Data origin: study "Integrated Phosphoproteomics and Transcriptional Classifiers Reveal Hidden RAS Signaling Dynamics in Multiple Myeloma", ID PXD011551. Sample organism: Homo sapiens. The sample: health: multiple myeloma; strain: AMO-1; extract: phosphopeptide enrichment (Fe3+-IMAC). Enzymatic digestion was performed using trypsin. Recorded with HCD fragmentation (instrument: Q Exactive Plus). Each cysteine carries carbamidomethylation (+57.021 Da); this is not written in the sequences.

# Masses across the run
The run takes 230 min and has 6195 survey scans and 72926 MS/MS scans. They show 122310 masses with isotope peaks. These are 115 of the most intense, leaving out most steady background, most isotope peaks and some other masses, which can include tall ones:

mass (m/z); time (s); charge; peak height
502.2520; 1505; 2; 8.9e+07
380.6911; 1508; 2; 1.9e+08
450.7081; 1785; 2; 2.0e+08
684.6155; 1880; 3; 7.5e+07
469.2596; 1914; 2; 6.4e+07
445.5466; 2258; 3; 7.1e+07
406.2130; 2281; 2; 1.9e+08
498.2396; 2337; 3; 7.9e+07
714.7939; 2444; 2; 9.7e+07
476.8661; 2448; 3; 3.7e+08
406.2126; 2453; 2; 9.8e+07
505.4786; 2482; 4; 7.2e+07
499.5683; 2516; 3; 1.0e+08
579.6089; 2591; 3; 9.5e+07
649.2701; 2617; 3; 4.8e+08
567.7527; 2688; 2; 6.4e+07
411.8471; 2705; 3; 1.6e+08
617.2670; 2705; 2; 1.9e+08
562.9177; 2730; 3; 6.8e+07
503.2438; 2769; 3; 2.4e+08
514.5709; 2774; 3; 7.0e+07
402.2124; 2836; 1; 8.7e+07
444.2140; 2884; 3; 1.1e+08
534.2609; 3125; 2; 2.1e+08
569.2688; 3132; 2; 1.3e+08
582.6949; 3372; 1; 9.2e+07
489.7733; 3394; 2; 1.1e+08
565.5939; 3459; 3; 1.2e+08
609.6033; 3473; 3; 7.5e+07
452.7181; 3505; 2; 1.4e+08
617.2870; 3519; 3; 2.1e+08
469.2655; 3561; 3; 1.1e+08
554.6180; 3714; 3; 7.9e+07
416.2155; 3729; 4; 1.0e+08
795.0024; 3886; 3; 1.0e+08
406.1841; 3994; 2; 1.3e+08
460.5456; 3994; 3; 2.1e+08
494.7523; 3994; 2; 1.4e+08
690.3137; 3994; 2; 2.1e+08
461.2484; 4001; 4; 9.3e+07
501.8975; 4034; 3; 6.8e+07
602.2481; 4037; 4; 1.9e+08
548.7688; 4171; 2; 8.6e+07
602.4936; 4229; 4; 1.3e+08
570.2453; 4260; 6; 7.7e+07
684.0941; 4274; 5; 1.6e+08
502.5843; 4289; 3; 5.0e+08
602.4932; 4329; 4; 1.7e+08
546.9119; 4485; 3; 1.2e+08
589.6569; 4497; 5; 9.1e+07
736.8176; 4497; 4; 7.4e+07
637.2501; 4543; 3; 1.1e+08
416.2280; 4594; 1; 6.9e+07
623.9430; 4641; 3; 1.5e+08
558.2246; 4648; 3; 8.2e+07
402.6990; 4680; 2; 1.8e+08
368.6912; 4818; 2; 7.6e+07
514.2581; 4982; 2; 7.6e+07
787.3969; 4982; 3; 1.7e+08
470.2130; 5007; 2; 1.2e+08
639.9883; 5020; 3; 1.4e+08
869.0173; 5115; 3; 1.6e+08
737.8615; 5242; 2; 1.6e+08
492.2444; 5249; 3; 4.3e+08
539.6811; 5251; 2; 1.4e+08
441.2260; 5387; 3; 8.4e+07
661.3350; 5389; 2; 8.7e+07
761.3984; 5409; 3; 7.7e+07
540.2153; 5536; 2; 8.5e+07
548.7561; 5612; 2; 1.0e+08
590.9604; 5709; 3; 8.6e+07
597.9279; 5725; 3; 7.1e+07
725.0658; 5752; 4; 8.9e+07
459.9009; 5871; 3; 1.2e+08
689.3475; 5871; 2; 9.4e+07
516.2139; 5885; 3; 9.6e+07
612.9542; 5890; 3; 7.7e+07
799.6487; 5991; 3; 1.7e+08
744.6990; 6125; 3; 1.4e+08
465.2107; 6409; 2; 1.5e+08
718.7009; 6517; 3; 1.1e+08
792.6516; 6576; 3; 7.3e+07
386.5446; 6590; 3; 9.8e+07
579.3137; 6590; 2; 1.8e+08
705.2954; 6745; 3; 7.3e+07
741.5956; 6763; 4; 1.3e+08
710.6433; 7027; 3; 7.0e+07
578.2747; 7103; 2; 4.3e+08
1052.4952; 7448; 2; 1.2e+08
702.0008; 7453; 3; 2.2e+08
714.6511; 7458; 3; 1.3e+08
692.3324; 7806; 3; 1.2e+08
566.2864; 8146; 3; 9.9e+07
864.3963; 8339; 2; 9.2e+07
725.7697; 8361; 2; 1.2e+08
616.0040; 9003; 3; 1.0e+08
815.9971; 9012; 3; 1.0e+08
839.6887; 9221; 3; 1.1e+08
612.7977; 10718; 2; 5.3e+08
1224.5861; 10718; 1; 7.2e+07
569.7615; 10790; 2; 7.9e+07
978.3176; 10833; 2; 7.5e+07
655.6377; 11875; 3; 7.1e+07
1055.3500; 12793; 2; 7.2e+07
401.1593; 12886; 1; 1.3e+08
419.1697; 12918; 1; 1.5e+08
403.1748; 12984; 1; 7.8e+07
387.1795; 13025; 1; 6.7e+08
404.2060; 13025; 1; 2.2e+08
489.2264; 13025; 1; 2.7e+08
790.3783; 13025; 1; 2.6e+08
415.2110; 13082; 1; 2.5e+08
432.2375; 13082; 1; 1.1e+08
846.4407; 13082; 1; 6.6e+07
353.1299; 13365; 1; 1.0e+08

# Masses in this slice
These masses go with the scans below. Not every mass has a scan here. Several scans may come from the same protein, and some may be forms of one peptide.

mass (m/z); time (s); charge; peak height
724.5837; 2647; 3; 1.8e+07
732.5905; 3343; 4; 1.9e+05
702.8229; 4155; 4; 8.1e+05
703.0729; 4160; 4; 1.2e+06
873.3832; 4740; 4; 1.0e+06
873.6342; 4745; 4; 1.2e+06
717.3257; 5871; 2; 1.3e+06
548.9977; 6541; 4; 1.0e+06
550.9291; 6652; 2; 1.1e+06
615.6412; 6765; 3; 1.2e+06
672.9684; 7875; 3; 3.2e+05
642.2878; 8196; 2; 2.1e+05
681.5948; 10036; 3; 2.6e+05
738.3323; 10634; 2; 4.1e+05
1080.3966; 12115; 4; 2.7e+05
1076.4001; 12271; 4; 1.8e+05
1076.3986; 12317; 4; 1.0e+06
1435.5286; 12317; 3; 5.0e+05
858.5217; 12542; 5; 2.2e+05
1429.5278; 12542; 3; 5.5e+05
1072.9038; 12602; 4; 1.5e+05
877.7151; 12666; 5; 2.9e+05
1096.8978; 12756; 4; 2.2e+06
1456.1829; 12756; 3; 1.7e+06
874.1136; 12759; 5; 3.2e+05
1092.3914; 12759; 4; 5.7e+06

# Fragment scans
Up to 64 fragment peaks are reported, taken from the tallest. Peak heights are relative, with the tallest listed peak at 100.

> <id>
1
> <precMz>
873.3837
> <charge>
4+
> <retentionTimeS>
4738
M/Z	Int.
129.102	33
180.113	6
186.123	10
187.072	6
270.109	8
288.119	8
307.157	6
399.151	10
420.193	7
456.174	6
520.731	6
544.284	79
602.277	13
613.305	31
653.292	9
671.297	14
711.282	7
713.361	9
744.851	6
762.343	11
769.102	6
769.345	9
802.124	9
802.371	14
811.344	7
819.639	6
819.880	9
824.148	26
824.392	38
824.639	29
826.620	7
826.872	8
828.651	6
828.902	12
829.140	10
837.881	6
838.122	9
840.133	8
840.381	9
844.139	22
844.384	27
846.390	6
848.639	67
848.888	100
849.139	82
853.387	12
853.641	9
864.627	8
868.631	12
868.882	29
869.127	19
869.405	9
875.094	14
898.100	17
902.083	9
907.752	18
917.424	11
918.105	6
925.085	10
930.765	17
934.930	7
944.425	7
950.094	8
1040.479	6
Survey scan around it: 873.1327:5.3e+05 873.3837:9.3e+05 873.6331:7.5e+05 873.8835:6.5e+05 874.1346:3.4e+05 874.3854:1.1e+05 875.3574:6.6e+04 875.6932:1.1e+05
Proposed sequence: ADTEGKSPSHSSSNRPFT(ph)PPTSTGGSKS(ph)PGSAGR at M+1 (40%) or ADTEGKS(ph)PSHSSSNRPFTPPTSTGGSKS(ph)PGSAGR at M+1 (30%) or ADTEGKSPSHS(ph)SSNRPFTPPTSTGGSKS(ph)PGSAGR at M+1 (5%) or another sequence or form (25%)
From: Mediator of RNA polymerase II transcription subunit 1 (MED1, Q15648), if the peptide is right
Assignments for the leading candidate: precursor-H3PO4^4+ M+1 848.888; precursor-H3PO4^4+ M+2 849.139; y6 544.284; precursor-H3PO4^4+ 848.639; y7-H3PO4 613.305; precursor-NH3^4+ 868.882; precursor-NH3^4+ M+1 869.127; b7-H2O 671.297; b6 602.277; precursor-H2O^4+ 868.631; y16^2+ 762.343; b4-H2O 399.151; b16^2+ 819.880; y16-H3PO4^2+ 713.361; b3 288.119; y32^4+ M+1 826.872; b3-H2O 270.109; b18-H3PO4^2+ 934.930; y32^4+ 826.620; y8^2+ 420.193; y7 711.282; b5-H2O 456.174; y7-H3PO4^2+ 307.157; b2 187.072; y11^2+ 520.731

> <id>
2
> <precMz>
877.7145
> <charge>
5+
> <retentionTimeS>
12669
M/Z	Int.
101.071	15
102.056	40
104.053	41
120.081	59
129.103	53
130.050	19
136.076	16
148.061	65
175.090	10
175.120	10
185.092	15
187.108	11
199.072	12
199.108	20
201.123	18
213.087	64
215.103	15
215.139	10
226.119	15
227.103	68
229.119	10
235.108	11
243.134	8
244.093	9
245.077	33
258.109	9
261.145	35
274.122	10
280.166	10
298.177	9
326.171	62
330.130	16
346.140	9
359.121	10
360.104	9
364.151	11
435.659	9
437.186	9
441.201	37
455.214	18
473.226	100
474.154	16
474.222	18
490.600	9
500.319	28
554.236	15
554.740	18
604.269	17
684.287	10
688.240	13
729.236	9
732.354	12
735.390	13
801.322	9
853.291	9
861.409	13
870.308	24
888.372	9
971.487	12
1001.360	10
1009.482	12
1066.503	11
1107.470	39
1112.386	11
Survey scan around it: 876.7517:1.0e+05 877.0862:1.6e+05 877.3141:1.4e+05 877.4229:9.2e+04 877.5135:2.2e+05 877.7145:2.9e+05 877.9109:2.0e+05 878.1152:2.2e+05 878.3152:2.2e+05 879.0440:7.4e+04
Proposed sequence: FSEMM(ox)NNMGGDEDVDLPEVDGADDDS(ph)QDS(ph)DDEKMPDLE at M+2 (50%) or FSEM(ox)MNNMGGDEDVDLPEVDGADDDS(ph)QDS(ph)DDEKMPDLE at M+2 (35%) or another sequence or form (15%)
From: Prostaglandin E synthase 3 (PTGES3, Q15185)
Assignments for the leading candidate: y4 473.226; y1 148.061; int DLP 326.171; immonium F 120.081; immonium M 104.053; immonium E 102.056; int PEVD 441.201; y2 261.145; b7 870.308; y1-H2O 130.050; y4-H2O 455.214; y5 604.269; int DVD 330.130; immonium Q 101.071; y7 861.409; y6 732.354; b2 235.108; b3 364.151; b8 1001.360; int GGDE 359.121; b3-H2O 346.140; int DGA 244.093; b7-NH3 853.291; int DED 360.104; y2-H2O 243.134

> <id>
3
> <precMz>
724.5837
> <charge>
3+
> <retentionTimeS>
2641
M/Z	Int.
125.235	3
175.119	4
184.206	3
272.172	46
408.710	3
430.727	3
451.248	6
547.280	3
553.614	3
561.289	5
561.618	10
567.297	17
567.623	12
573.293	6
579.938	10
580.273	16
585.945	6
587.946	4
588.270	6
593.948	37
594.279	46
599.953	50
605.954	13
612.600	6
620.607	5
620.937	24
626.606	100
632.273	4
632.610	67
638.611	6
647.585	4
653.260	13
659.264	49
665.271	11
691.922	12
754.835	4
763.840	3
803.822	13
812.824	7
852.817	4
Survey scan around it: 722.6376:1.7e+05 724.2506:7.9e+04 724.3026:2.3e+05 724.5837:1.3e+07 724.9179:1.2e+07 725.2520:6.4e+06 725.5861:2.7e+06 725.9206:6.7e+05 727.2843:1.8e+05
Proposed sequence: no peptide assigned

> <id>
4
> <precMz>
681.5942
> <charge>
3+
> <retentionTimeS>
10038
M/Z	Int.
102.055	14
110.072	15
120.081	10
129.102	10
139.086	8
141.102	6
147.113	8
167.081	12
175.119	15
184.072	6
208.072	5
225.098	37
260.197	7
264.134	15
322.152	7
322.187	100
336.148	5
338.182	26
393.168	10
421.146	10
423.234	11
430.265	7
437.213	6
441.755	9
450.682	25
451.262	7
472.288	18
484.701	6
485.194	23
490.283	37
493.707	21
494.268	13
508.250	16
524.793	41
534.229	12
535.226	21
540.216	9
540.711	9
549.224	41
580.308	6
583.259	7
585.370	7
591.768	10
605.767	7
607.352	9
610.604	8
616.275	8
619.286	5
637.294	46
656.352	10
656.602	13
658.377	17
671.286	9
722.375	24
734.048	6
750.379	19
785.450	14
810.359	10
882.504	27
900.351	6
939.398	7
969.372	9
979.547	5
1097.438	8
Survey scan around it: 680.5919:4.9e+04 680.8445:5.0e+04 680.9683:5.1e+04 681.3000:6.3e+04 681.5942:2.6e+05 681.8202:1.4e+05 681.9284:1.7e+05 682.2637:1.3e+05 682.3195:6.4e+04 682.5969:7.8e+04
Proposed sequence: (ac)-S(ph)GDHLHNDS(ph)QIEADFR (99%)
From: DNA topoisomerase 1 (TOP1, P11387)
Assignments: y2 322.187; y5 637.294; b8-H3PO4^2+ 450.682; y6 750.379; y4 508.250; immonium H 110.072; y1 175.119; immonium E 102.055; b5-H3PO4 534.229; immonium F 120.081; b7-H3PO4^2+ 393.168; b4-H3PO4 421.146; b6-H3PO4 671.286; y3 437.213; b8-H3PO4 900.351; b6-H3PO4^2+ 336.148; y5-H2O 619.286

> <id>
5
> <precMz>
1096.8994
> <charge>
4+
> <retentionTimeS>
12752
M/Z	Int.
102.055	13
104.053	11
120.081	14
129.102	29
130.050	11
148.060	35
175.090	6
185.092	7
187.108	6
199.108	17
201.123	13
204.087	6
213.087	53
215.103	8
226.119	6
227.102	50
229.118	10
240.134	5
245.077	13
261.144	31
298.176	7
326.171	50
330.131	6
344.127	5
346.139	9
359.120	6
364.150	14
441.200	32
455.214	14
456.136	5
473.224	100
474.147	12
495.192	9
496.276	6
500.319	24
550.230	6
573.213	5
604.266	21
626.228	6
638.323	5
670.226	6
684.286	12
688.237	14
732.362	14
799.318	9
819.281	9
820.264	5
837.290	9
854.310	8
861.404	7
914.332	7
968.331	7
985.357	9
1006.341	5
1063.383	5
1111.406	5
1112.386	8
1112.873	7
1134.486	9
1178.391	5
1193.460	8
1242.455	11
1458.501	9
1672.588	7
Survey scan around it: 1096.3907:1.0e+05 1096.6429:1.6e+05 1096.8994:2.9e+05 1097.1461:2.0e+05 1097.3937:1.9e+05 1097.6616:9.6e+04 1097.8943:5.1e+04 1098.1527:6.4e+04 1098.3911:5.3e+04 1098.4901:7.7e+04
Proposed sequence: FSEMMNNM(ox)GGDEDVDLPEVDGADDDS(ph)QDS(ph)DDEKMPDLE at M+2 (75%) or FSEMMNNMGGDEDVDLP(ox)EVDGADDDS(ph)QDS(ph)DDEKMPDLE at M+2 (10%) or another sequence or form (15%)
From: Prostaglandin E synthase 3 (PTGES3, Q15185)
Assignments for the leading candidate: y4 473.224; int DLP 326.171; y1 148.060; int PEVD 441.200; y2 261.144; y5 604.266; immonium F 120.081; y6 732.362; y4-H2O 455.214; b3 364.150; immonium E 102.055; y22-H3PO4^2+ 1242.455; immonium M 104.053; y1-H2O 130.050; b7-NH3 837.290; b3-H2O 346.139; b4 495.192; b7 854.310; y7 861.404; int DVD 330.131; int GGDE 359.120; b5 626.228; int MPD 344.127; y20^2+ 1178.391

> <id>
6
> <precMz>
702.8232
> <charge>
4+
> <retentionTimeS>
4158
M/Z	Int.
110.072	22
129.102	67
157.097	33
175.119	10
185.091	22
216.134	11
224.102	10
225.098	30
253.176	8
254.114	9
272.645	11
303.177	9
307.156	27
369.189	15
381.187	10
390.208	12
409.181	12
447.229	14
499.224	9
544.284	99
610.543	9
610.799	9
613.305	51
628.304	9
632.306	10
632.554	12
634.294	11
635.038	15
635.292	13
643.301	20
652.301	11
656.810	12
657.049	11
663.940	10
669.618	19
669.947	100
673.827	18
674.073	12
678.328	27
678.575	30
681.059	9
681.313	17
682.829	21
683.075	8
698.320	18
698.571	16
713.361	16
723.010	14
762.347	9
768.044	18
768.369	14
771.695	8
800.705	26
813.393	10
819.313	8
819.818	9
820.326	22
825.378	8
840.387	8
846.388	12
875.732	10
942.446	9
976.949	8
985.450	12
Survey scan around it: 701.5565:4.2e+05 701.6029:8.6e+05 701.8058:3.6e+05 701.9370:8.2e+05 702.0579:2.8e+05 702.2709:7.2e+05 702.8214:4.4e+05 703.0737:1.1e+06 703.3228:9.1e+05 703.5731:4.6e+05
Proposed sequence: SPSHSSSNRPFTPPTSTGGSKS(ph)PGSAGR (90%)
From: Mediator of RNA polymerase II transcription subunit 1 (MED1, Q15648)
Assignments: y6 544.284; y7-H3PO4 613.305; a2 157.097; int SH 225.098; precursor-H3PO4^4+ M+1 678.575; precursor-H3PO4^4+ 678.328; y7-H3PO4^2+ 307.156; y24^3+ 800.705; b2 185.091; immonium H 110.072; b13-H2O^2+ 682.829; b12^2+ 643.301; precursor-H2O^4+ 698.320; y27^4+ M+1 681.313; precursor-NH3^4+ 698.571; y16-H3PO4^2+ 713.361; y25^4+ 635.038; y5 447.229; y25^4+ M+1 635.292; b4 409.181; y4 390.208; y25^3+ 846.388; b20^2+ 985.450; y6^2+ 272.645; b12-H2O^2+ 634.294; int SK 216.134; y1 175.119; a4 381.187; y3 303.177; b3-H2O 254.114; y27^4+ 681.059; y16^2+ 762.347; y23^3+ 771.695; b16-H2O^2+ 825.378; b20-NH3^2+ 976.949

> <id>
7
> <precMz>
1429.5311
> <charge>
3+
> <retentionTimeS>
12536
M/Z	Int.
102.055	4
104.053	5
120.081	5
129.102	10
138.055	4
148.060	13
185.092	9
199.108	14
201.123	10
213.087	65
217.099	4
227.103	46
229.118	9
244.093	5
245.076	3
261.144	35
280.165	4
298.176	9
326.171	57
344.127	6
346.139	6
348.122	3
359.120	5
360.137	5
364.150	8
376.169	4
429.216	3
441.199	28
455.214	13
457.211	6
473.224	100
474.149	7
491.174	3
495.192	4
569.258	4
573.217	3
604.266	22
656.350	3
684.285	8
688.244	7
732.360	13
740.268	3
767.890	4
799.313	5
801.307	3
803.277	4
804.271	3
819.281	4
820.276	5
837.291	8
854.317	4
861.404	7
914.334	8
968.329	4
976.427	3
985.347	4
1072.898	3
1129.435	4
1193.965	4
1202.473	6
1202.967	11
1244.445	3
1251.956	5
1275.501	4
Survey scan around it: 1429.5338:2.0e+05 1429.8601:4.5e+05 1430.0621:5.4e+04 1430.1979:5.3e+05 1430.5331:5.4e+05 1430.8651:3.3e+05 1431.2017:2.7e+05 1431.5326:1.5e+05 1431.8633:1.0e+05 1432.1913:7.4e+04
Proposed sequence: FSEMMNNMGGDEDVDLPEVDGADDDSQDS(ph)DDEKMPDLE (80%) or FSEMMNNMGGDEDVDLPEVDGADDDS(ph)QDSDDEKMPDLE (10%)
From: Prostaglandin E synthase 3 (PTGES3, Q15185)
Assignments for the leading candidate: y4 473.224; int PD 213.087; int DLP 326.171; int PE 227.103; y2 261.144; int PEVD 441.199; y5 604.266; int PE-CO 199.108; y1 148.060; y4-H2O 455.214; y6 732.360; y22-H3PO4^2+ M+1 1202.967; int DL-CO 201.123; int PD-CO 185.092; int DL 229.118; b3 364.150; b7-NH3 837.291; y7 861.404; y22-H3PO4^2+ 1202.473; int MPDL 457.211; int MPD 344.127; b3-H2O 346.139; immonium F 120.081; int GGDE 359.120; immonium M 104.053; int QD 244.093; y3 376.169; b7 854.317; b4 495.192; b8-NH3 968.329; y11-H3PO4 1275.501; b8 985.347; int PEVDGA 569.258; immonium E 102.055; b2-H2O 217.099; int SEM 348.122; b6 740.268; int DE 245.076; int MMNN 491.174; y8 976.427

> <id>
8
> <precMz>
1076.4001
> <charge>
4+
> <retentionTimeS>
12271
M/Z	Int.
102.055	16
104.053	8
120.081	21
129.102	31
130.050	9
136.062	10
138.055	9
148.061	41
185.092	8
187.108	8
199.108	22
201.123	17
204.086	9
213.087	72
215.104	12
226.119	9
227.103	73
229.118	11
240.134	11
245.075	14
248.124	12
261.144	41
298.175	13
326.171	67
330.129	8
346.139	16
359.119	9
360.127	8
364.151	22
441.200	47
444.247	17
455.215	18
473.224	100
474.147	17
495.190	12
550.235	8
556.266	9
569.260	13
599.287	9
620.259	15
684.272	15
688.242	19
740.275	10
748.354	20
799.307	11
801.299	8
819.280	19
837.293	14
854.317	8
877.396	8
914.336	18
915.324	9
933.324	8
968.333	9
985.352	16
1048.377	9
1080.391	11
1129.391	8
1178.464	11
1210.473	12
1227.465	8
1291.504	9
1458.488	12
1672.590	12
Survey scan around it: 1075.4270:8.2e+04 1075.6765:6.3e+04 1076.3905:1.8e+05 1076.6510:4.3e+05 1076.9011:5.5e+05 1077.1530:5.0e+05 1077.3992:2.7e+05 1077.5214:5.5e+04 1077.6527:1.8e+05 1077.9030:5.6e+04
Proposed sequence: FSEMMNNMGGDEDVDLPEVDGADDDSQDS(ph)DDEKM(ox)PDLE (80%) or FSEMMNNMGGDEDVDLPEVDGADDDS(ph)QDSDDEKM(ox)PDLE (10%)
From: Prostaglandin E synthase 3 (PTGES3, Q15185)
Assignments for the leading candidate: y4 473.224; int DLP 326.171; int PEVD 441.200; y1 148.061; y2 261.144; b3 364.151; immonium F 120.081; y6 748.354; y4-H2O 455.215; b3-H2O 346.139; immonium E 102.055; b8 985.352; y5 620.259; b7-NH3 837.293; int PEVDGA 569.260; b15 1672.590; y22-H3PO4^2+ 1210.473; b13 1458.488; b4 495.190; b6 740.275; y1-H2O 130.050; b8-NH3 968.333; int GGDE 359.119; y11-H3PO4 1291.504; immonium M 104.053; y7 877.396; int DVD 330.129; b7 854.317

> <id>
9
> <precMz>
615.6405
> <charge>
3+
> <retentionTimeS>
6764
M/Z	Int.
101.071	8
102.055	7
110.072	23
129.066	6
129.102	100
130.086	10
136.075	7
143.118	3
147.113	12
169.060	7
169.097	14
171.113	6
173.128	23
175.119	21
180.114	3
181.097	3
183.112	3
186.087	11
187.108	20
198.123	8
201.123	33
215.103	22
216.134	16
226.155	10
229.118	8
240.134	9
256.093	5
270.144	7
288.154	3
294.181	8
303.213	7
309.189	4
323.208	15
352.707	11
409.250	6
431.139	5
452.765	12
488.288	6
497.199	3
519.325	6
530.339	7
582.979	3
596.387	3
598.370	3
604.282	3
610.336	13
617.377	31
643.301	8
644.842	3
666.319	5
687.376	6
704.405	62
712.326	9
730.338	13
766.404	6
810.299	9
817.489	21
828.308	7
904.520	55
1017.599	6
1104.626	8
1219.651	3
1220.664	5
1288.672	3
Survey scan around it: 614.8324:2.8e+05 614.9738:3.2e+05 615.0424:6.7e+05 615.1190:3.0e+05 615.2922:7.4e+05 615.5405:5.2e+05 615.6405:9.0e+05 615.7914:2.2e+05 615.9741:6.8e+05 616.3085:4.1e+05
Proposed sequence: SKS(ph)DATASISLSSNLKR (55%) or SKSDAT(ph)ASISLSSNLKR (40%)
From: Phosphatidylinositol 4-kinase beta (PI4KB, Q9UBF8)
Assignments for the leading candidate: y6 704.405; y8 904.520; int SI 201.123; y5 617.377; int SI-CO 173.128; y1 175.119; y7 817.489; b2 216.134; b8-H3PO4 730.338; y8^2+ 452.765; y6^2+ 352.707; b8-H2O 810.299; y10 1104.626; b2-H2O 198.123; b7-H3PO4 643.301; b8 828.308; int SIS-H2O 270.144; y2 303.213; y4 530.339; y7^2+ 409.250; y15-H3PO4^2+ 766.404; y9 1017.599; y6-NH3 687.376; b14-H3PO4^2+ 666.319; y5^2+ 309.189; int SI-H2O 183.112; int SIS 288.154; precursor-H3PO4^3+ 582.979

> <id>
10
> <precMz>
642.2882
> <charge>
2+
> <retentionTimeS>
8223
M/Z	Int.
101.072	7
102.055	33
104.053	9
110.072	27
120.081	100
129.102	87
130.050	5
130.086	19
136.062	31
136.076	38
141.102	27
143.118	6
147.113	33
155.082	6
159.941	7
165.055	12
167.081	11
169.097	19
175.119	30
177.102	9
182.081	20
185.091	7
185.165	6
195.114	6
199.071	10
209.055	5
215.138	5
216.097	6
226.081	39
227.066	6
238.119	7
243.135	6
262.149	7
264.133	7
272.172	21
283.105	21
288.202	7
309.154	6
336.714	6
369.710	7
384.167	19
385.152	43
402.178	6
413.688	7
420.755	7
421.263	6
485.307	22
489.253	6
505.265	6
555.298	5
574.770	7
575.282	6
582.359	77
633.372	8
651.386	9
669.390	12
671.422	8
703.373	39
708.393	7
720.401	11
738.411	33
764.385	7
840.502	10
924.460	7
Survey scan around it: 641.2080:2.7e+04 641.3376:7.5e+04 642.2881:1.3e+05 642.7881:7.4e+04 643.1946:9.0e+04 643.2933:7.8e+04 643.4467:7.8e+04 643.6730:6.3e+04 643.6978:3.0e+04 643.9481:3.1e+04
Proposed sequence: ENGFS(ph)SPPQIK (55%) or ENGFSS(ph)PPQIK (40%)
From: DNA topoisomerase 1 (TOP1, P11387)
Assignments for the leading candidate: immonium F 120.081; y1-H2O 129.102; y5 582.359; b2-H2O 226.081; a1 102.055; y1 147.113; y7-H3PO4 738.411; y4 485.307; b3-H2O 283.105; y1-NH3 130.086; y6 669.390; y6-H2O 651.386; y7-H3PO4^2+ 369.710; immonium Q 101.072; b2-NH3 227.066; a2 216.097

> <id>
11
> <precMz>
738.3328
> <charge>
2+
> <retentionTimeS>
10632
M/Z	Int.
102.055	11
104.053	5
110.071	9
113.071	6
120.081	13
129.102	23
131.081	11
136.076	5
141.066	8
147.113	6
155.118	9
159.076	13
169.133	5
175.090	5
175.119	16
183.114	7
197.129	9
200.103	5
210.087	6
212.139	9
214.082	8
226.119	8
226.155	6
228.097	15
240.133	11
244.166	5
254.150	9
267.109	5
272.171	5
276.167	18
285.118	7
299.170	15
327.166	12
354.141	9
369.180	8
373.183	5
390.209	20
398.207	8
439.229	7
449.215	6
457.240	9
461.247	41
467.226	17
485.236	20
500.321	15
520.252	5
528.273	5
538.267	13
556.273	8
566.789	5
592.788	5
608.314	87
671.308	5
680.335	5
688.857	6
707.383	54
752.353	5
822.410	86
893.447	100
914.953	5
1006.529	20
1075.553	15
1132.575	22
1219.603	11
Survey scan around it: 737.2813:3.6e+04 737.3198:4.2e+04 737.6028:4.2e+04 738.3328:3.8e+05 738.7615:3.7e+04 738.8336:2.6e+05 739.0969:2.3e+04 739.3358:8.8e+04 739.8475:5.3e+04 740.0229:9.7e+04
Proposed sequence: GTSGS(ph)LADVFANTR (98%)
From: Disco-interacting protein 2 homolog B (DIP2B, Q9P265)
Assignments: y8 893.447; y5 608.314; y7 822.410; y6 707.383; y4 461.247; y11-H3PO4 1132.575; y9 1006.529; b6-H3PO4 485.236; y3 390.209; y2 276.167; y1 175.119; b3-H2O 228.097; y10-H3PO4 1075.553; b2 159.076; immonium F 120.081; y12-H3PO4 1219.603; a2 131.081; b7-H3PO4 556.273; b2-H2O 141.066; b4-H2O 285.118; y3-NH3 373.183; y11-H3PO4^2+ 566.789

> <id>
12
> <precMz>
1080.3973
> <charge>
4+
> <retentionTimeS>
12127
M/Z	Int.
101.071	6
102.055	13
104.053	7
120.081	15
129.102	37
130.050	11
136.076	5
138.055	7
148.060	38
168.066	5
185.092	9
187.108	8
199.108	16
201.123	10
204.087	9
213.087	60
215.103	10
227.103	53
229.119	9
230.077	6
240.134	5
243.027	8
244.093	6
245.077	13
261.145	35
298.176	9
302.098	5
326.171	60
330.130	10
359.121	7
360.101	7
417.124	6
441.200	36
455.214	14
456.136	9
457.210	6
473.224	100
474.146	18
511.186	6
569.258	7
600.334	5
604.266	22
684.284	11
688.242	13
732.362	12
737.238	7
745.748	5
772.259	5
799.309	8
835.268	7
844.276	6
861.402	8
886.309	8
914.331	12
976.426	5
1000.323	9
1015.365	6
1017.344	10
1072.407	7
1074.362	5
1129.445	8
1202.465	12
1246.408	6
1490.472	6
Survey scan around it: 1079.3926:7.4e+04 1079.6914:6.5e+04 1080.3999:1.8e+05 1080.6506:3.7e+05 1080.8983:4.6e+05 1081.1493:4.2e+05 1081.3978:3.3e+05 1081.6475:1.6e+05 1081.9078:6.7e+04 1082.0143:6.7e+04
Proposed sequence: FSEM(ox)M(ox)NNMGGDEDVDLPEVDGADDDSQDS(ph)DDEKMPDLE (60%) or FSEM(ox)M(ox)NNMGGDEDVDLPEVDGADDDS(ph)QDSDDEKMPDLE (30%) or another sequence or form (10%)
From: Prostaglandin E synthase 3 (PTGES3, Q15185)
Assignments for the leading candidate: y4 473.224; int DLP 326.171; y1 148.060; int PEVD 441.200; y2 261.145; y5 604.266; immonium F 120.081; y4-H2O 455.214; immonium E 102.055; y22-H3PO4^2+ 1202.465; y6 732.362; y1-H2O 130.050; b8 1017.344; int DVD 330.130; b8-NH3 1000.323; y7 861.402; b7 886.309; int PEVDGA 569.258; int DED 360.101; int GGDE 359.121; immonium M 104.053; int GGD 230.077; b4 511.186; int GDED 417.124; b11 1246.408; int MPDL 457.210; b13 1490.472; int DGA 244.093; immonium Q 101.071; b6 772.259; y8 976.426; b9 1074.362; int GDE 302.098

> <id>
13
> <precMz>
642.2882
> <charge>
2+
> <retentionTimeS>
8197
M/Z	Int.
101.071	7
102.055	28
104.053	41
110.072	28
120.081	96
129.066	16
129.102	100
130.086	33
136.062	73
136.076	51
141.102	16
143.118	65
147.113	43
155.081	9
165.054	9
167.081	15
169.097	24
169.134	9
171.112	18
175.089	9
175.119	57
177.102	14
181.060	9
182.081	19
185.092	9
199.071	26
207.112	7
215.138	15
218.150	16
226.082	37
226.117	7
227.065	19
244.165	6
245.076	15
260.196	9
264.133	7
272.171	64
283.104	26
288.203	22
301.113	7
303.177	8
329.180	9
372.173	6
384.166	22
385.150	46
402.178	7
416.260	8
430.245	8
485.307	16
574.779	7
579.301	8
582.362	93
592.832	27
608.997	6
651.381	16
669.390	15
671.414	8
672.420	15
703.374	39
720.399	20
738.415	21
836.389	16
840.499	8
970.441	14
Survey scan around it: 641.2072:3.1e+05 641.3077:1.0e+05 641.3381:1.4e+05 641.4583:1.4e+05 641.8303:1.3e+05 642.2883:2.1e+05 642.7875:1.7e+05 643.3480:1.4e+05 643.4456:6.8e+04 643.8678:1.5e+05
Proposed sequence: ENGFS(ph)SPPQIK (65%) or ENGFSS(ph)PPQIK (35%)
From: DNA topoisomerase 1 (TOP1, P11387)
Assignments for the leading candidate: y1-H2O 129.102; immonium F 120.081; y5 582.362; y1 147.113; b2-H2O 226.082; y1-NH3 130.086; a1 102.055; b3-H2O 283.104; y7-H3PO4 738.415; b2-NH3 227.065; y4 485.307; y7 836.389; y6-H2O 651.381; y6 669.390; y2 260.196; b3 301.113; immonium Q 101.071

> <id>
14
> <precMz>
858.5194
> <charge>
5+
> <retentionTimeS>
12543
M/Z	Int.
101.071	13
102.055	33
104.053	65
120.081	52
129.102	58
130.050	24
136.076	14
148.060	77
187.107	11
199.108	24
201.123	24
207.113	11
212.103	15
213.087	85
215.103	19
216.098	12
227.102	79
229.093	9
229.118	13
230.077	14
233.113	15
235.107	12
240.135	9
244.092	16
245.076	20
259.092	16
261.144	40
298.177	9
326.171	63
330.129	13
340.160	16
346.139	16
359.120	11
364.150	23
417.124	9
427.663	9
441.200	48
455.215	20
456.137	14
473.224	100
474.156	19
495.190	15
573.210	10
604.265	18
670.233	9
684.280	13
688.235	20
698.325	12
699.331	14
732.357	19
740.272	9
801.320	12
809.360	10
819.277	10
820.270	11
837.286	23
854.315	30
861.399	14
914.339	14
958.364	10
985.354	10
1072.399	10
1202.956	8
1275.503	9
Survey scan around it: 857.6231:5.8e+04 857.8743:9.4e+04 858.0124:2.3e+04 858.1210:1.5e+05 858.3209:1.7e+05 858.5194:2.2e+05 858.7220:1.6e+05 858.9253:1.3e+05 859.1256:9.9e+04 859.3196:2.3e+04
Proposed sequence: FSEMMNNMGGDEDVDLPEVDGADDDSQDS(ph)DDEKMPDLE at M+2 (75%) or FSEMMNNMGGDEDVDLPEVDGADDDS(ph)QDSDDEKMPDLE at M+2 (10%) or FSEMMNNMGGDEDVDLPEVDGADDDS(ph)Q(deam)DSDDEKMPDLE at M+1 (5%)
From: Prostaglandin E synthase 3 (PTGES3, Q15185)
Assignments for the leading candidate: y4 473.224; int PD 213.087; int PE 227.102; y1 148.060; immonium M 104.053; int DLP 326.171; immonium F 120.081; int PEVD 441.200; y2 261.144; immonium E 102.055; b7 854.315; int DL-CO 201.123; int PE-CO 199.108; y1-H2O 130.050; b3 364.150; b7-NH3 837.286; int DE 245.076; y4-H2O 455.215; y6 732.357; int DV 215.103; y5 604.265; b3-H2O 346.139; int QD 244.092; b4 495.190; y7 861.399; int GGD 230.077; immonium Q 101.071; int DVD 330.129; int DL 229.118; b2 235.107; int SQ 216.098; a2 207.113; int DV-CO 187.107; int GGDE 359.120; b8 985.354; precursor^4+ 1072.399; int GDED 417.124; int NN 229.093; b6 740.272; y11-H3PO4 1275.503

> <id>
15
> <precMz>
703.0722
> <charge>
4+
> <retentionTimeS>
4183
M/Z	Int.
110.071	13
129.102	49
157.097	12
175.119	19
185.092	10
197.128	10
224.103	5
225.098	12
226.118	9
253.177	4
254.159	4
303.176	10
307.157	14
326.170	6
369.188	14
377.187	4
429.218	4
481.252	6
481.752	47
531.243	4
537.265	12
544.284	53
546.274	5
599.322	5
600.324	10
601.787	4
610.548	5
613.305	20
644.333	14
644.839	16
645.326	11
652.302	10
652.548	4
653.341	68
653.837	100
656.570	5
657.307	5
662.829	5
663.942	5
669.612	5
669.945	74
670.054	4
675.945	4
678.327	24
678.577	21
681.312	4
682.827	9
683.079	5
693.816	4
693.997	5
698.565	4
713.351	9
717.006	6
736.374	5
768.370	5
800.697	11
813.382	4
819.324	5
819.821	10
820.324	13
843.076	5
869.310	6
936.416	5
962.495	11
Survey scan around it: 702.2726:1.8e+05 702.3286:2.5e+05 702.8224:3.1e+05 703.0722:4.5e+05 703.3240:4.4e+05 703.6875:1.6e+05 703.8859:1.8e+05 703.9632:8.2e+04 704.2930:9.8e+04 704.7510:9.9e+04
Proposed sequence: unidentified

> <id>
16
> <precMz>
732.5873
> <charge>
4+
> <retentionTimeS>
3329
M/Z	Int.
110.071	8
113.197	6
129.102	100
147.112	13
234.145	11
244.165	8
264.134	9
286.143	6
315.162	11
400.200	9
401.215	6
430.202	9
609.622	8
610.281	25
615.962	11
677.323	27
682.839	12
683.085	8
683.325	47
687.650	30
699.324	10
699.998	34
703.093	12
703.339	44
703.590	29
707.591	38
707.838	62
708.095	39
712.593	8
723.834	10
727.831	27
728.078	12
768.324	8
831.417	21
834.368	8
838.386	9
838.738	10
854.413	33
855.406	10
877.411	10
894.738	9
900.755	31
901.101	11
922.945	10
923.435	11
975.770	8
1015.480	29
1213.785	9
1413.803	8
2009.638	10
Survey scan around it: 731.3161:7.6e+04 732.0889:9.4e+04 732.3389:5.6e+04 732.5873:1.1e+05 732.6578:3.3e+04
Proposed sequence: KADTEGKS(ph)PSHSSSNRPFTPPTSTGGSK at M+2 (55%) or KADT(ph)EGKSPSHSSSN(deam)RPFTPPTSTGGSK at M+1 (25%) or KADT(ph)EGKSPSHSSSNRPFTPPTSTGGSK at M+2 (5%)
From: Mediator of RNA polymerase II transcription subunit 1 (MED1, Q15648)
Assignments for the leading candidate: y1-H2O 129.102; precursor-H3PO4^4+ M+1 707.838; precursor-H3PO4^4+ M+2 708.095; precursor-H3PO4^4+ 707.591; y17^2+ 854.413; precursor-NH3^4+ 727.831; y9 831.417; y1 147.112; precursor-NH3^4+ M+1 728.078; b3 315.162; y2 234.145; y18^2+ 922.945; b8-H3PO4^2+ 400.200; immonium H 110.071

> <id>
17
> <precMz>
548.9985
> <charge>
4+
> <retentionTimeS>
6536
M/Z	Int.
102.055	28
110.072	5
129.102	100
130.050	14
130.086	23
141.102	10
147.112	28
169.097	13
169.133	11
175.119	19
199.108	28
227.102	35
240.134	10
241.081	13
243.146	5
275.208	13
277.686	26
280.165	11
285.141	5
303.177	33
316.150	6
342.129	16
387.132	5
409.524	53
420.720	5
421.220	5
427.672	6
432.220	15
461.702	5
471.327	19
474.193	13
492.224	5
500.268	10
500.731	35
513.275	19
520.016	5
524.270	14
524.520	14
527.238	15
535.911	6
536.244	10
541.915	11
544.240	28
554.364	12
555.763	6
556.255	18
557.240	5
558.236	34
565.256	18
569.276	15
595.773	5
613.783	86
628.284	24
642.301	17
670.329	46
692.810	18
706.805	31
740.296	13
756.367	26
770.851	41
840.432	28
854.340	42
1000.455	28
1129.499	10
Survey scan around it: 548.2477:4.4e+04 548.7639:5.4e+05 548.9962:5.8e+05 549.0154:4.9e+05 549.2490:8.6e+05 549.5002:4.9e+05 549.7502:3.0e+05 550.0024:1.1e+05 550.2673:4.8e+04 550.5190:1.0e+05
Proposed sequence: STRS(ph)VENLPECGITHEQR (50%) or S(ph)TRSVENLPECGITHEQR (30%) or ST(ph)RSVENLPECGITHEQR (20%)
From: Phosphatidylinositol 4-kinase beta (PI4KB, Q9UBF8)
Assignments for the leading candidate: y10^2+ 613.783; y10^3+ 409.524; y5 670.329; b7 854.340; y8^2+ 500.731; int PE 227.102; y2 303.177; y8 1000.455; int PE-CO 199.108; immonium E 102.055; y7 840.432; b7-H3PO4 756.367; b11-H3PO4^2+ 628.284; b5-H3PO4 513.275; y1 175.119; y9^2+ 565.256; y9-H2O^2+ 556.255; y4 569.276; y17^4+ 527.238; y3 432.220; b6 740.296; y9 1129.499; b7^2+ 427.672; immonium H 110.072; int PECGI 557.240; y7^2+ M+1 421.220; y4^2+ 285.141; int PEC 387.132; y8-NH3^2+ 492.224; y7^2+ 420.720

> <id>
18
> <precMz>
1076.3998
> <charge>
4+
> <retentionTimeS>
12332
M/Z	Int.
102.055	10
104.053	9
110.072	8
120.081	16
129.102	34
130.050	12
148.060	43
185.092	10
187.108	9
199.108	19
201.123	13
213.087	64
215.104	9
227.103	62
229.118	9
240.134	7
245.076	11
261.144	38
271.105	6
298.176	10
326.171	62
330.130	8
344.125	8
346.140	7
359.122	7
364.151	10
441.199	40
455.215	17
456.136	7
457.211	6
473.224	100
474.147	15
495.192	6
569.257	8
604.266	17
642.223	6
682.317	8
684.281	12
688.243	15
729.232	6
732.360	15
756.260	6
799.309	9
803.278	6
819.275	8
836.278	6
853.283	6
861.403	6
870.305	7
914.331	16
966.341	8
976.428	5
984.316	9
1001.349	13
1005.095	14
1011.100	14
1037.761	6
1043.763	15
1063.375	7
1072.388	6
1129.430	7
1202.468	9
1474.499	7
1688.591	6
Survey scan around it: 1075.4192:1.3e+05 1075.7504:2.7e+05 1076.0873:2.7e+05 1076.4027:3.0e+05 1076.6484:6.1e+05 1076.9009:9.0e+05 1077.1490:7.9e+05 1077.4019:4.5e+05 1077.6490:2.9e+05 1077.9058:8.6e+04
Proposed sequence: FSEMM(ox)NNMGGDEDVDLPEVDGADDDSQDS(ph)DDEKMPDLE (55%) or FSEMM(ox)NNMGGDEDVDLPEVDGADDDS(ph)QDSDDEKMPDLE (30%) or another sequence or form (15%)
From: Prostaglandin E synthase 3 (PTGES3, Q15185)
Assignments for the leading candidate: y4 473.224; int DLP 326.171; y1 148.060; int PEVD 441.199; y2 261.144; y5 604.266; y4-H2O 455.215; immonium F 120.081; y6 732.360; b8 1001.349; y1-H2O 130.050; b3 364.151; immonium E 102.055; immonium M 104.053; y22-H3PO4^2+ 1202.468; b8-NH3 984.316; int MPD 344.125; int PEVDGA 569.257; int DVD 330.130; b13 1474.499; b7 870.305; b3-H2O 346.140; int GGDE 359.122; y7 861.403; b15 1688.591; b5 642.223; int MPDL 457.211; b4 495.192; b7-NH3 853.283; y8 976.428

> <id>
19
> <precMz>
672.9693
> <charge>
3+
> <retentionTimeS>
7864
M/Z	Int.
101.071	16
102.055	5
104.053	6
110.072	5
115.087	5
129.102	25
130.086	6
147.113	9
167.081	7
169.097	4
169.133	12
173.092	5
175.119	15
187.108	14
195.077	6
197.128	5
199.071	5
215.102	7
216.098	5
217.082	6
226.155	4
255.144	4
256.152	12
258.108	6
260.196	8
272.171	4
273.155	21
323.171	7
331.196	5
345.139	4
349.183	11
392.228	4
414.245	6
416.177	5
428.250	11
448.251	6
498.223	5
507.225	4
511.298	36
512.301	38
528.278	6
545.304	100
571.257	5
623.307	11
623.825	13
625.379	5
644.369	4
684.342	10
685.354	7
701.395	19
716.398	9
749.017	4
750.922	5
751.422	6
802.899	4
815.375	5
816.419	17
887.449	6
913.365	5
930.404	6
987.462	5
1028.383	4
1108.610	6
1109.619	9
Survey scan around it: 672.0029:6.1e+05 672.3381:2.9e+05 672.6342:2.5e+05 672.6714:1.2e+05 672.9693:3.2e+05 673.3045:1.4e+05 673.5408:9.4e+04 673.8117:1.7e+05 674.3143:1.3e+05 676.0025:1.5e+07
Proposed sequence: GSNRSS(ph)LMDTADGVPVSSR at M+1 (45%) or GSNRS(ph)SLMDTADGVPVSSR at M+1 (30%) or GS(ph)NRSSLMDTADGVPVSSR at M+1 (25%)
From: Disco-interacting protein 2 homolog B (DIP2B, Q9P265)
Assignments for the leading candidate: y5 545.304; y5^2+ 273.155; y7 701.395; y8 816.419; y1 175.119; y3 349.183; b7-H3PO4 684.342; y4 448.251; y5-NH3 528.278; y9 887.449; immonium M 104.053; b9-H3PO4 930.404; b6-H3PO4 571.257; b8-H3PO4 815.375; b8 913.365; int TADG 345.139; b9 1028.383; y6 644.369

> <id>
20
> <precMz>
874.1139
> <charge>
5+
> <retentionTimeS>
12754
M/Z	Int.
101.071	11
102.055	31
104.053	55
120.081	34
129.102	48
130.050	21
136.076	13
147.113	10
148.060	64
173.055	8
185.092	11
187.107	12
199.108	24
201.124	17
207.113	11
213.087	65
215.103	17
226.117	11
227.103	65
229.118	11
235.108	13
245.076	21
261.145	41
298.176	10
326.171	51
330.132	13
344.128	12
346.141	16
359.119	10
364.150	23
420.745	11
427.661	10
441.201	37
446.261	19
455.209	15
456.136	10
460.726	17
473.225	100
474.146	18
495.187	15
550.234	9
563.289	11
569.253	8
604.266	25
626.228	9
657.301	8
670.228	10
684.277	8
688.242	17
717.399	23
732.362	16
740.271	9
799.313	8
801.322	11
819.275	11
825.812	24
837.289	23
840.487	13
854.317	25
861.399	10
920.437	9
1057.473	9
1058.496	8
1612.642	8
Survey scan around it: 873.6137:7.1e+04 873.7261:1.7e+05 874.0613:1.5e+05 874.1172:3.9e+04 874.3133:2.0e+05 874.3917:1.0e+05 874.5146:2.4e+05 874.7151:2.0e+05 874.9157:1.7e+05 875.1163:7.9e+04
Proposed sequence: FSEMMNNMGGDEDVDLPEVDGADDDS(ph)QDS(ph)DDEKMPDLE (90%)
From: Prostaglandin E synthase 3 (PTGES3, Q15185)
Assignments: y4 473.225; y1 148.060; immonium M 104.053; int DLP 326.171; y2 261.145; int PEVD 441.201; immonium F 120.081; immonium E 102.055; b7 854.317; y5 604.266; b3 364.150; b7-NH3 837.289; y1-H2O 130.050; y6 732.362; b3-H2O 346.141; y4-H2O 455.209; b4 495.187; int DVD 330.132; b2 235.108; int MPD 344.128; immonium Q 101.071; a2 207.113; int GGDE 359.119; y7 861.399; b5 626.228; b6 740.271; int PEVDGA 569.253

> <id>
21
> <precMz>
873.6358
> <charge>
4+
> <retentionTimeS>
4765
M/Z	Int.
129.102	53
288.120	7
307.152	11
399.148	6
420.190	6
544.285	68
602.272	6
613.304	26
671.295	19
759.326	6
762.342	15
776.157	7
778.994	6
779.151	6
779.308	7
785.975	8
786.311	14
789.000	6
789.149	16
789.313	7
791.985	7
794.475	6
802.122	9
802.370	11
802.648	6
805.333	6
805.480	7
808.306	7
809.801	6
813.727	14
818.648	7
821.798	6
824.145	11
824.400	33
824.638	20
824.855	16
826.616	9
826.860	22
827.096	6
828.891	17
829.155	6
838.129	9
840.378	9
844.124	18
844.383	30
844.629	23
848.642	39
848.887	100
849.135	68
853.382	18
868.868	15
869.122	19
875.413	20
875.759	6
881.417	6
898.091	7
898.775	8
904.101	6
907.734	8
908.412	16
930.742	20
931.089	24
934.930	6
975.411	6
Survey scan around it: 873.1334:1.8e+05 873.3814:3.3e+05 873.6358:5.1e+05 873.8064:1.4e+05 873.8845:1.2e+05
Proposed sequence: ADTEGKS(ph)PSHSSSNRPFTPPTSTGGSKS(ph)PGSAGR at M+2 (45%) or ADTEGKSPSHSSSNRPFT(ph)PPTSTGGSKS(ph)PGSAGR at M+2 (20%) or ADTEGKSPSHS(ph)SSNRPFTPPTSTGGSKS(ph)PGSAGR at M+2 (5%) or another sequence or form (30%)
From: Mediator of RNA polymerase II transcription subunit 1 (MED1, Q15648), if the peptide is right
Assignments for the leading candidate: precursor-H3PO4^4+ M+1 848.887; y6 544.285; precursor-H3PO4^4+ M+2 849.135; precursor-H3PO4^4+ 848.642; y7-H3PO4 613.304; y32^4+ M+1 826.860; y26^3+ 875.413; b7-H3PO4 671.295; precursor-NH3^4+ M+1 869.122; y9-H2O 908.412; y16^2+ 762.342; precursor-NH3^4+ 868.868; y7-H3PO4^2+ 307.152; y32^4+ 826.616; y27^3+ 907.734; b3 288.120; b18-NH3^2+ 975.411; y8^2+ 420.190; b4-H2O 399.148; b6 602.272; y19^2+ 934.930

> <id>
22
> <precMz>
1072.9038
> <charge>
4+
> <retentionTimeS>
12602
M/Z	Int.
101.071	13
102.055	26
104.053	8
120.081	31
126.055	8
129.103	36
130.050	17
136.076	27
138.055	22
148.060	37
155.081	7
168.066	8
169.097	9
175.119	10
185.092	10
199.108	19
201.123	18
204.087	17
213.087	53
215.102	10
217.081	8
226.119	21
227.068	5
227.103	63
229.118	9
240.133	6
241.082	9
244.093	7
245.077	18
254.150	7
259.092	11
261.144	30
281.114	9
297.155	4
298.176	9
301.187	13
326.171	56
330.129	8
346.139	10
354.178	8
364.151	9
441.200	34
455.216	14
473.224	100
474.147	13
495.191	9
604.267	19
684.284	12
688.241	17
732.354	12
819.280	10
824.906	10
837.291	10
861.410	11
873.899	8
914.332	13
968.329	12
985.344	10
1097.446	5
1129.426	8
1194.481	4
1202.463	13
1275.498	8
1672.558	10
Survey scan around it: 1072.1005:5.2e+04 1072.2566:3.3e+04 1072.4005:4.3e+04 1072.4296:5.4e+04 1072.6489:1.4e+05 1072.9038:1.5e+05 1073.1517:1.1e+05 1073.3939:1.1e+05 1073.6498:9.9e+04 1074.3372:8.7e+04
Proposed sequence: FSEMMNNMGGDEDVDLPEVDGADDDSQDS(ph)DDEKMPDLE at M+2 (80%) or FSEMMNNMGGDEDVDLPEVDGADDDS(ph)QDSDDEKMPDLE at M+2 (10%)
From: Prostaglandin E synthase 3 (PTGES3, Q15185)
Assignments for the leading candidate: y4 473.224; int DLP 326.171; y1 148.060; int PEVD 441.200; immonium F 120.081; y2 261.144; immonium E 102.055; y5 604.267; y1-H2O 130.050; y4-H2O 455.216; immonium Q 101.071; y22-H3PO4^2+ 1202.463; y6 732.354; b8-NH3 968.329; y7 861.410; b7-NH3 837.291; b3-H2O 346.139; b3 364.151; b4 495.191; int DVD 330.129; immonium M 104.053; y11-H3PO4 1275.498; int DGA 244.093

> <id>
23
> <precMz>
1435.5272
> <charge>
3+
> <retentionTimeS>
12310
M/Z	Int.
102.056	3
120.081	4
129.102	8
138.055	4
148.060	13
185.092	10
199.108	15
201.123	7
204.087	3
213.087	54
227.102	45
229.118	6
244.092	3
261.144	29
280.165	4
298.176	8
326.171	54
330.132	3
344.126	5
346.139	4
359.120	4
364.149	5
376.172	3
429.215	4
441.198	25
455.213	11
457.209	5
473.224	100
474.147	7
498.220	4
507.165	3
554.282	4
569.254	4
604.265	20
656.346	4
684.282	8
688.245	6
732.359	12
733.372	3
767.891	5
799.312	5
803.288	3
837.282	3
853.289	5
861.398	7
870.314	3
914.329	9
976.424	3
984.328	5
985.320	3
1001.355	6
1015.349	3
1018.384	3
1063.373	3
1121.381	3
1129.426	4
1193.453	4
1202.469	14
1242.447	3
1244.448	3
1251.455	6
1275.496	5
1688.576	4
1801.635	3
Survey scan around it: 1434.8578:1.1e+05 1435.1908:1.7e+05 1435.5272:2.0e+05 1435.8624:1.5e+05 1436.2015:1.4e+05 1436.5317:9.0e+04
Proposed sequence: FSEMM(ox)NNMGGDEDVDLPEVDGADDDSQDS(ph)DDEKMPDLE at M+2 (50%) or FSEM(ox)MNNMGGDEDVDLPEVDGADDDSQDS(ph)DDEKMPDLE at M+2 (35%) or another sequence or form (15%)
From: Prostaglandin E synthase 3 (PTGES3, Q15185)
Assignments for the leading candidate: y4 473.224; int DLP 326.171; int PD 213.087; int PE 227.102; y2 261.144; int PEVD 441.198; y5 604.265; int PE-CO 199.108; y22-H3PO4^2+ 1202.469; y1 148.060; y6 732.359; y4-H2O 455.213; int PD-CO 185.092; y7 861.398; int DL-CO 201.123; b8 1001.355; int DL 229.118; y22^2+ 1251.455; b8-NH3 984.328; int MPDL 457.209; y11-H3PO4 1275.496; int MPD 344.126; b7-NH3 853.289; b3 364.149; int GGDE 359.120; int PEVDG 498.220; immonium F 120.081; b3-H2O 346.139; int PEVDGA 569.254; b15 1688.576; y8 976.424; int DVD 330.132; immonium E 102.056; y3 376.172; int QD 244.092; b7 870.314; int MM(ox)NN 507.165; y22-H2O^2+ 1242.447

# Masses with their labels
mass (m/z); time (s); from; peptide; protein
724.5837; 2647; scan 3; unknown; -
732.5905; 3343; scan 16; KADTEGKS(ph)PSHSSSNRPFTPPTSTGGSK at M+2 (modification uncertain); MED1
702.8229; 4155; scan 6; SPSHSSSNRPFTPPTSTGGSKS(ph)PGSAGR; MED1
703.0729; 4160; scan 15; unknown; -
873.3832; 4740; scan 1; ADTEGKSPSHSSSNRPFT(ph)PPTSTGGSKS(ph)PGSAGR at M+1 (only a guess); MED1, if the peptide is right
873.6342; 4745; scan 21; ADTEGKS(ph)PSHSSSNRPFTPPTSTGGSKS(ph)PGSAGR at M+2 (only a guess); MED1, if the peptide is right
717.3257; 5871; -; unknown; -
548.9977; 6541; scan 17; STRS(ph)VENLPECGITHEQR (site uncertain); PI4KB
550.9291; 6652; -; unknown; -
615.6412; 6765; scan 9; SKS(ph)DATASISLSSNLKR (site uncertain); PI4KB
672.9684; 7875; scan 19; GSNRSS(ph)LMDTADGVPVSSR at M+1 (site uncertain); DIP2B
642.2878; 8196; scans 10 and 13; ENGFS(ph)SPPQIK (site uncertain); TOP1
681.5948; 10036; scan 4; (ac)-S(ph)GDHLHNDS(ph)QIEADFR; TOP1
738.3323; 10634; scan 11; GTSGS(ph)LADVFANTR; DIP2B
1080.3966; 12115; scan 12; FSEM(ox)M(ox)NNMGGDEDVDLPEVDGADDDSQDS(ph)DDEKMPDLE (site uncertain); PTGES3
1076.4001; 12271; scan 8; FSEMMNNMGGDEDVDLPEVDGADDDSQDS(ph)DDEKM(ox)PDLE (site uncertain); PTGES3
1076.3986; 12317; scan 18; FSEMM(ox)NNMGGDEDVDLPEVDGADDDSQDS(ph)DDEKMPDLE (site uncertain); PTGES3
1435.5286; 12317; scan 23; FSEMM(ox)NNMGGDEDVDLPEVDGADDDSQDS(ph)DDEKMPDLE at M+2 (site uncertain); PTGES3
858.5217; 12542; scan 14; FSEMMNNMGGDEDVDLPEVDGADDDSQDS(ph)DDEKMPDLE at M+2 (modification uncertain); PTGES3
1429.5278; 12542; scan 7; FSEMMNNMGGDEDVDLPEVDGADDDSQDS(ph)DDEKMPDLE (site uncertain); PTGES3
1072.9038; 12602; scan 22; FSEMMNNMGGDEDVDLPEVDGADDDSQDS(ph)DDEKMPDLE at M+2 (site uncertain); PTGES3
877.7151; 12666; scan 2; FSEMM(ox)NNMGGDEDVDLPEVDGADDDS(ph)QDS(ph)DDEKMPDLE at M+2 (site uncertain); PTGES3
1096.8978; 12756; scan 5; FSEMMNNM(ox)GGDEDVDLPEVDGADDDS(ph)QDS(ph)DDEKMPDLE at M+2 (site uncertain); PTGES3
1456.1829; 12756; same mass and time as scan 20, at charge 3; FSEMMNNMGGDEDVDLPEVDGADDDS(ph)QDS(ph)DDEKMPDLE; PTGES3
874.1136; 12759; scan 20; FSEMMNNMGGDEDVDLPEVDGADDDS(ph)QDS(ph)DDEKMPDLE; PTGES3
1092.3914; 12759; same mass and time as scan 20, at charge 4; FSEMMNNMGGDEDVDLPEVDGADDDS(ph)QDS(ph)DDEKMPDLE; PTGES3

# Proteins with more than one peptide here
- Scans 4, 10 and 13: 2 peptides of DNA topoisomerase 1 (TOP1, P11387). These scans cover residues 2-17 and 107-117 of its 765 residues.
- Scans 6 and 16: 2 peptides of Mediator of RNA polymerase II transcription subunit 1 (MED1, Q15648). These scans cover residues 1014-1048 of its 1581 residues. Scans 1 and 21 may belong here too.
- Scans 9 and 17: 2 peptides of Phosphatidylinositol 4-kinase beta (PI4KB, Q9UBF8). These scans cover residues 275-291 and 425-442 of its 816 residues.
- Scans 11 and 19: 2 peptides of Disco-interacting protein 2 homolog B (DIP2B, Q9P265). These scans cover residues 199-212 and 254-272 of its 1576 residues.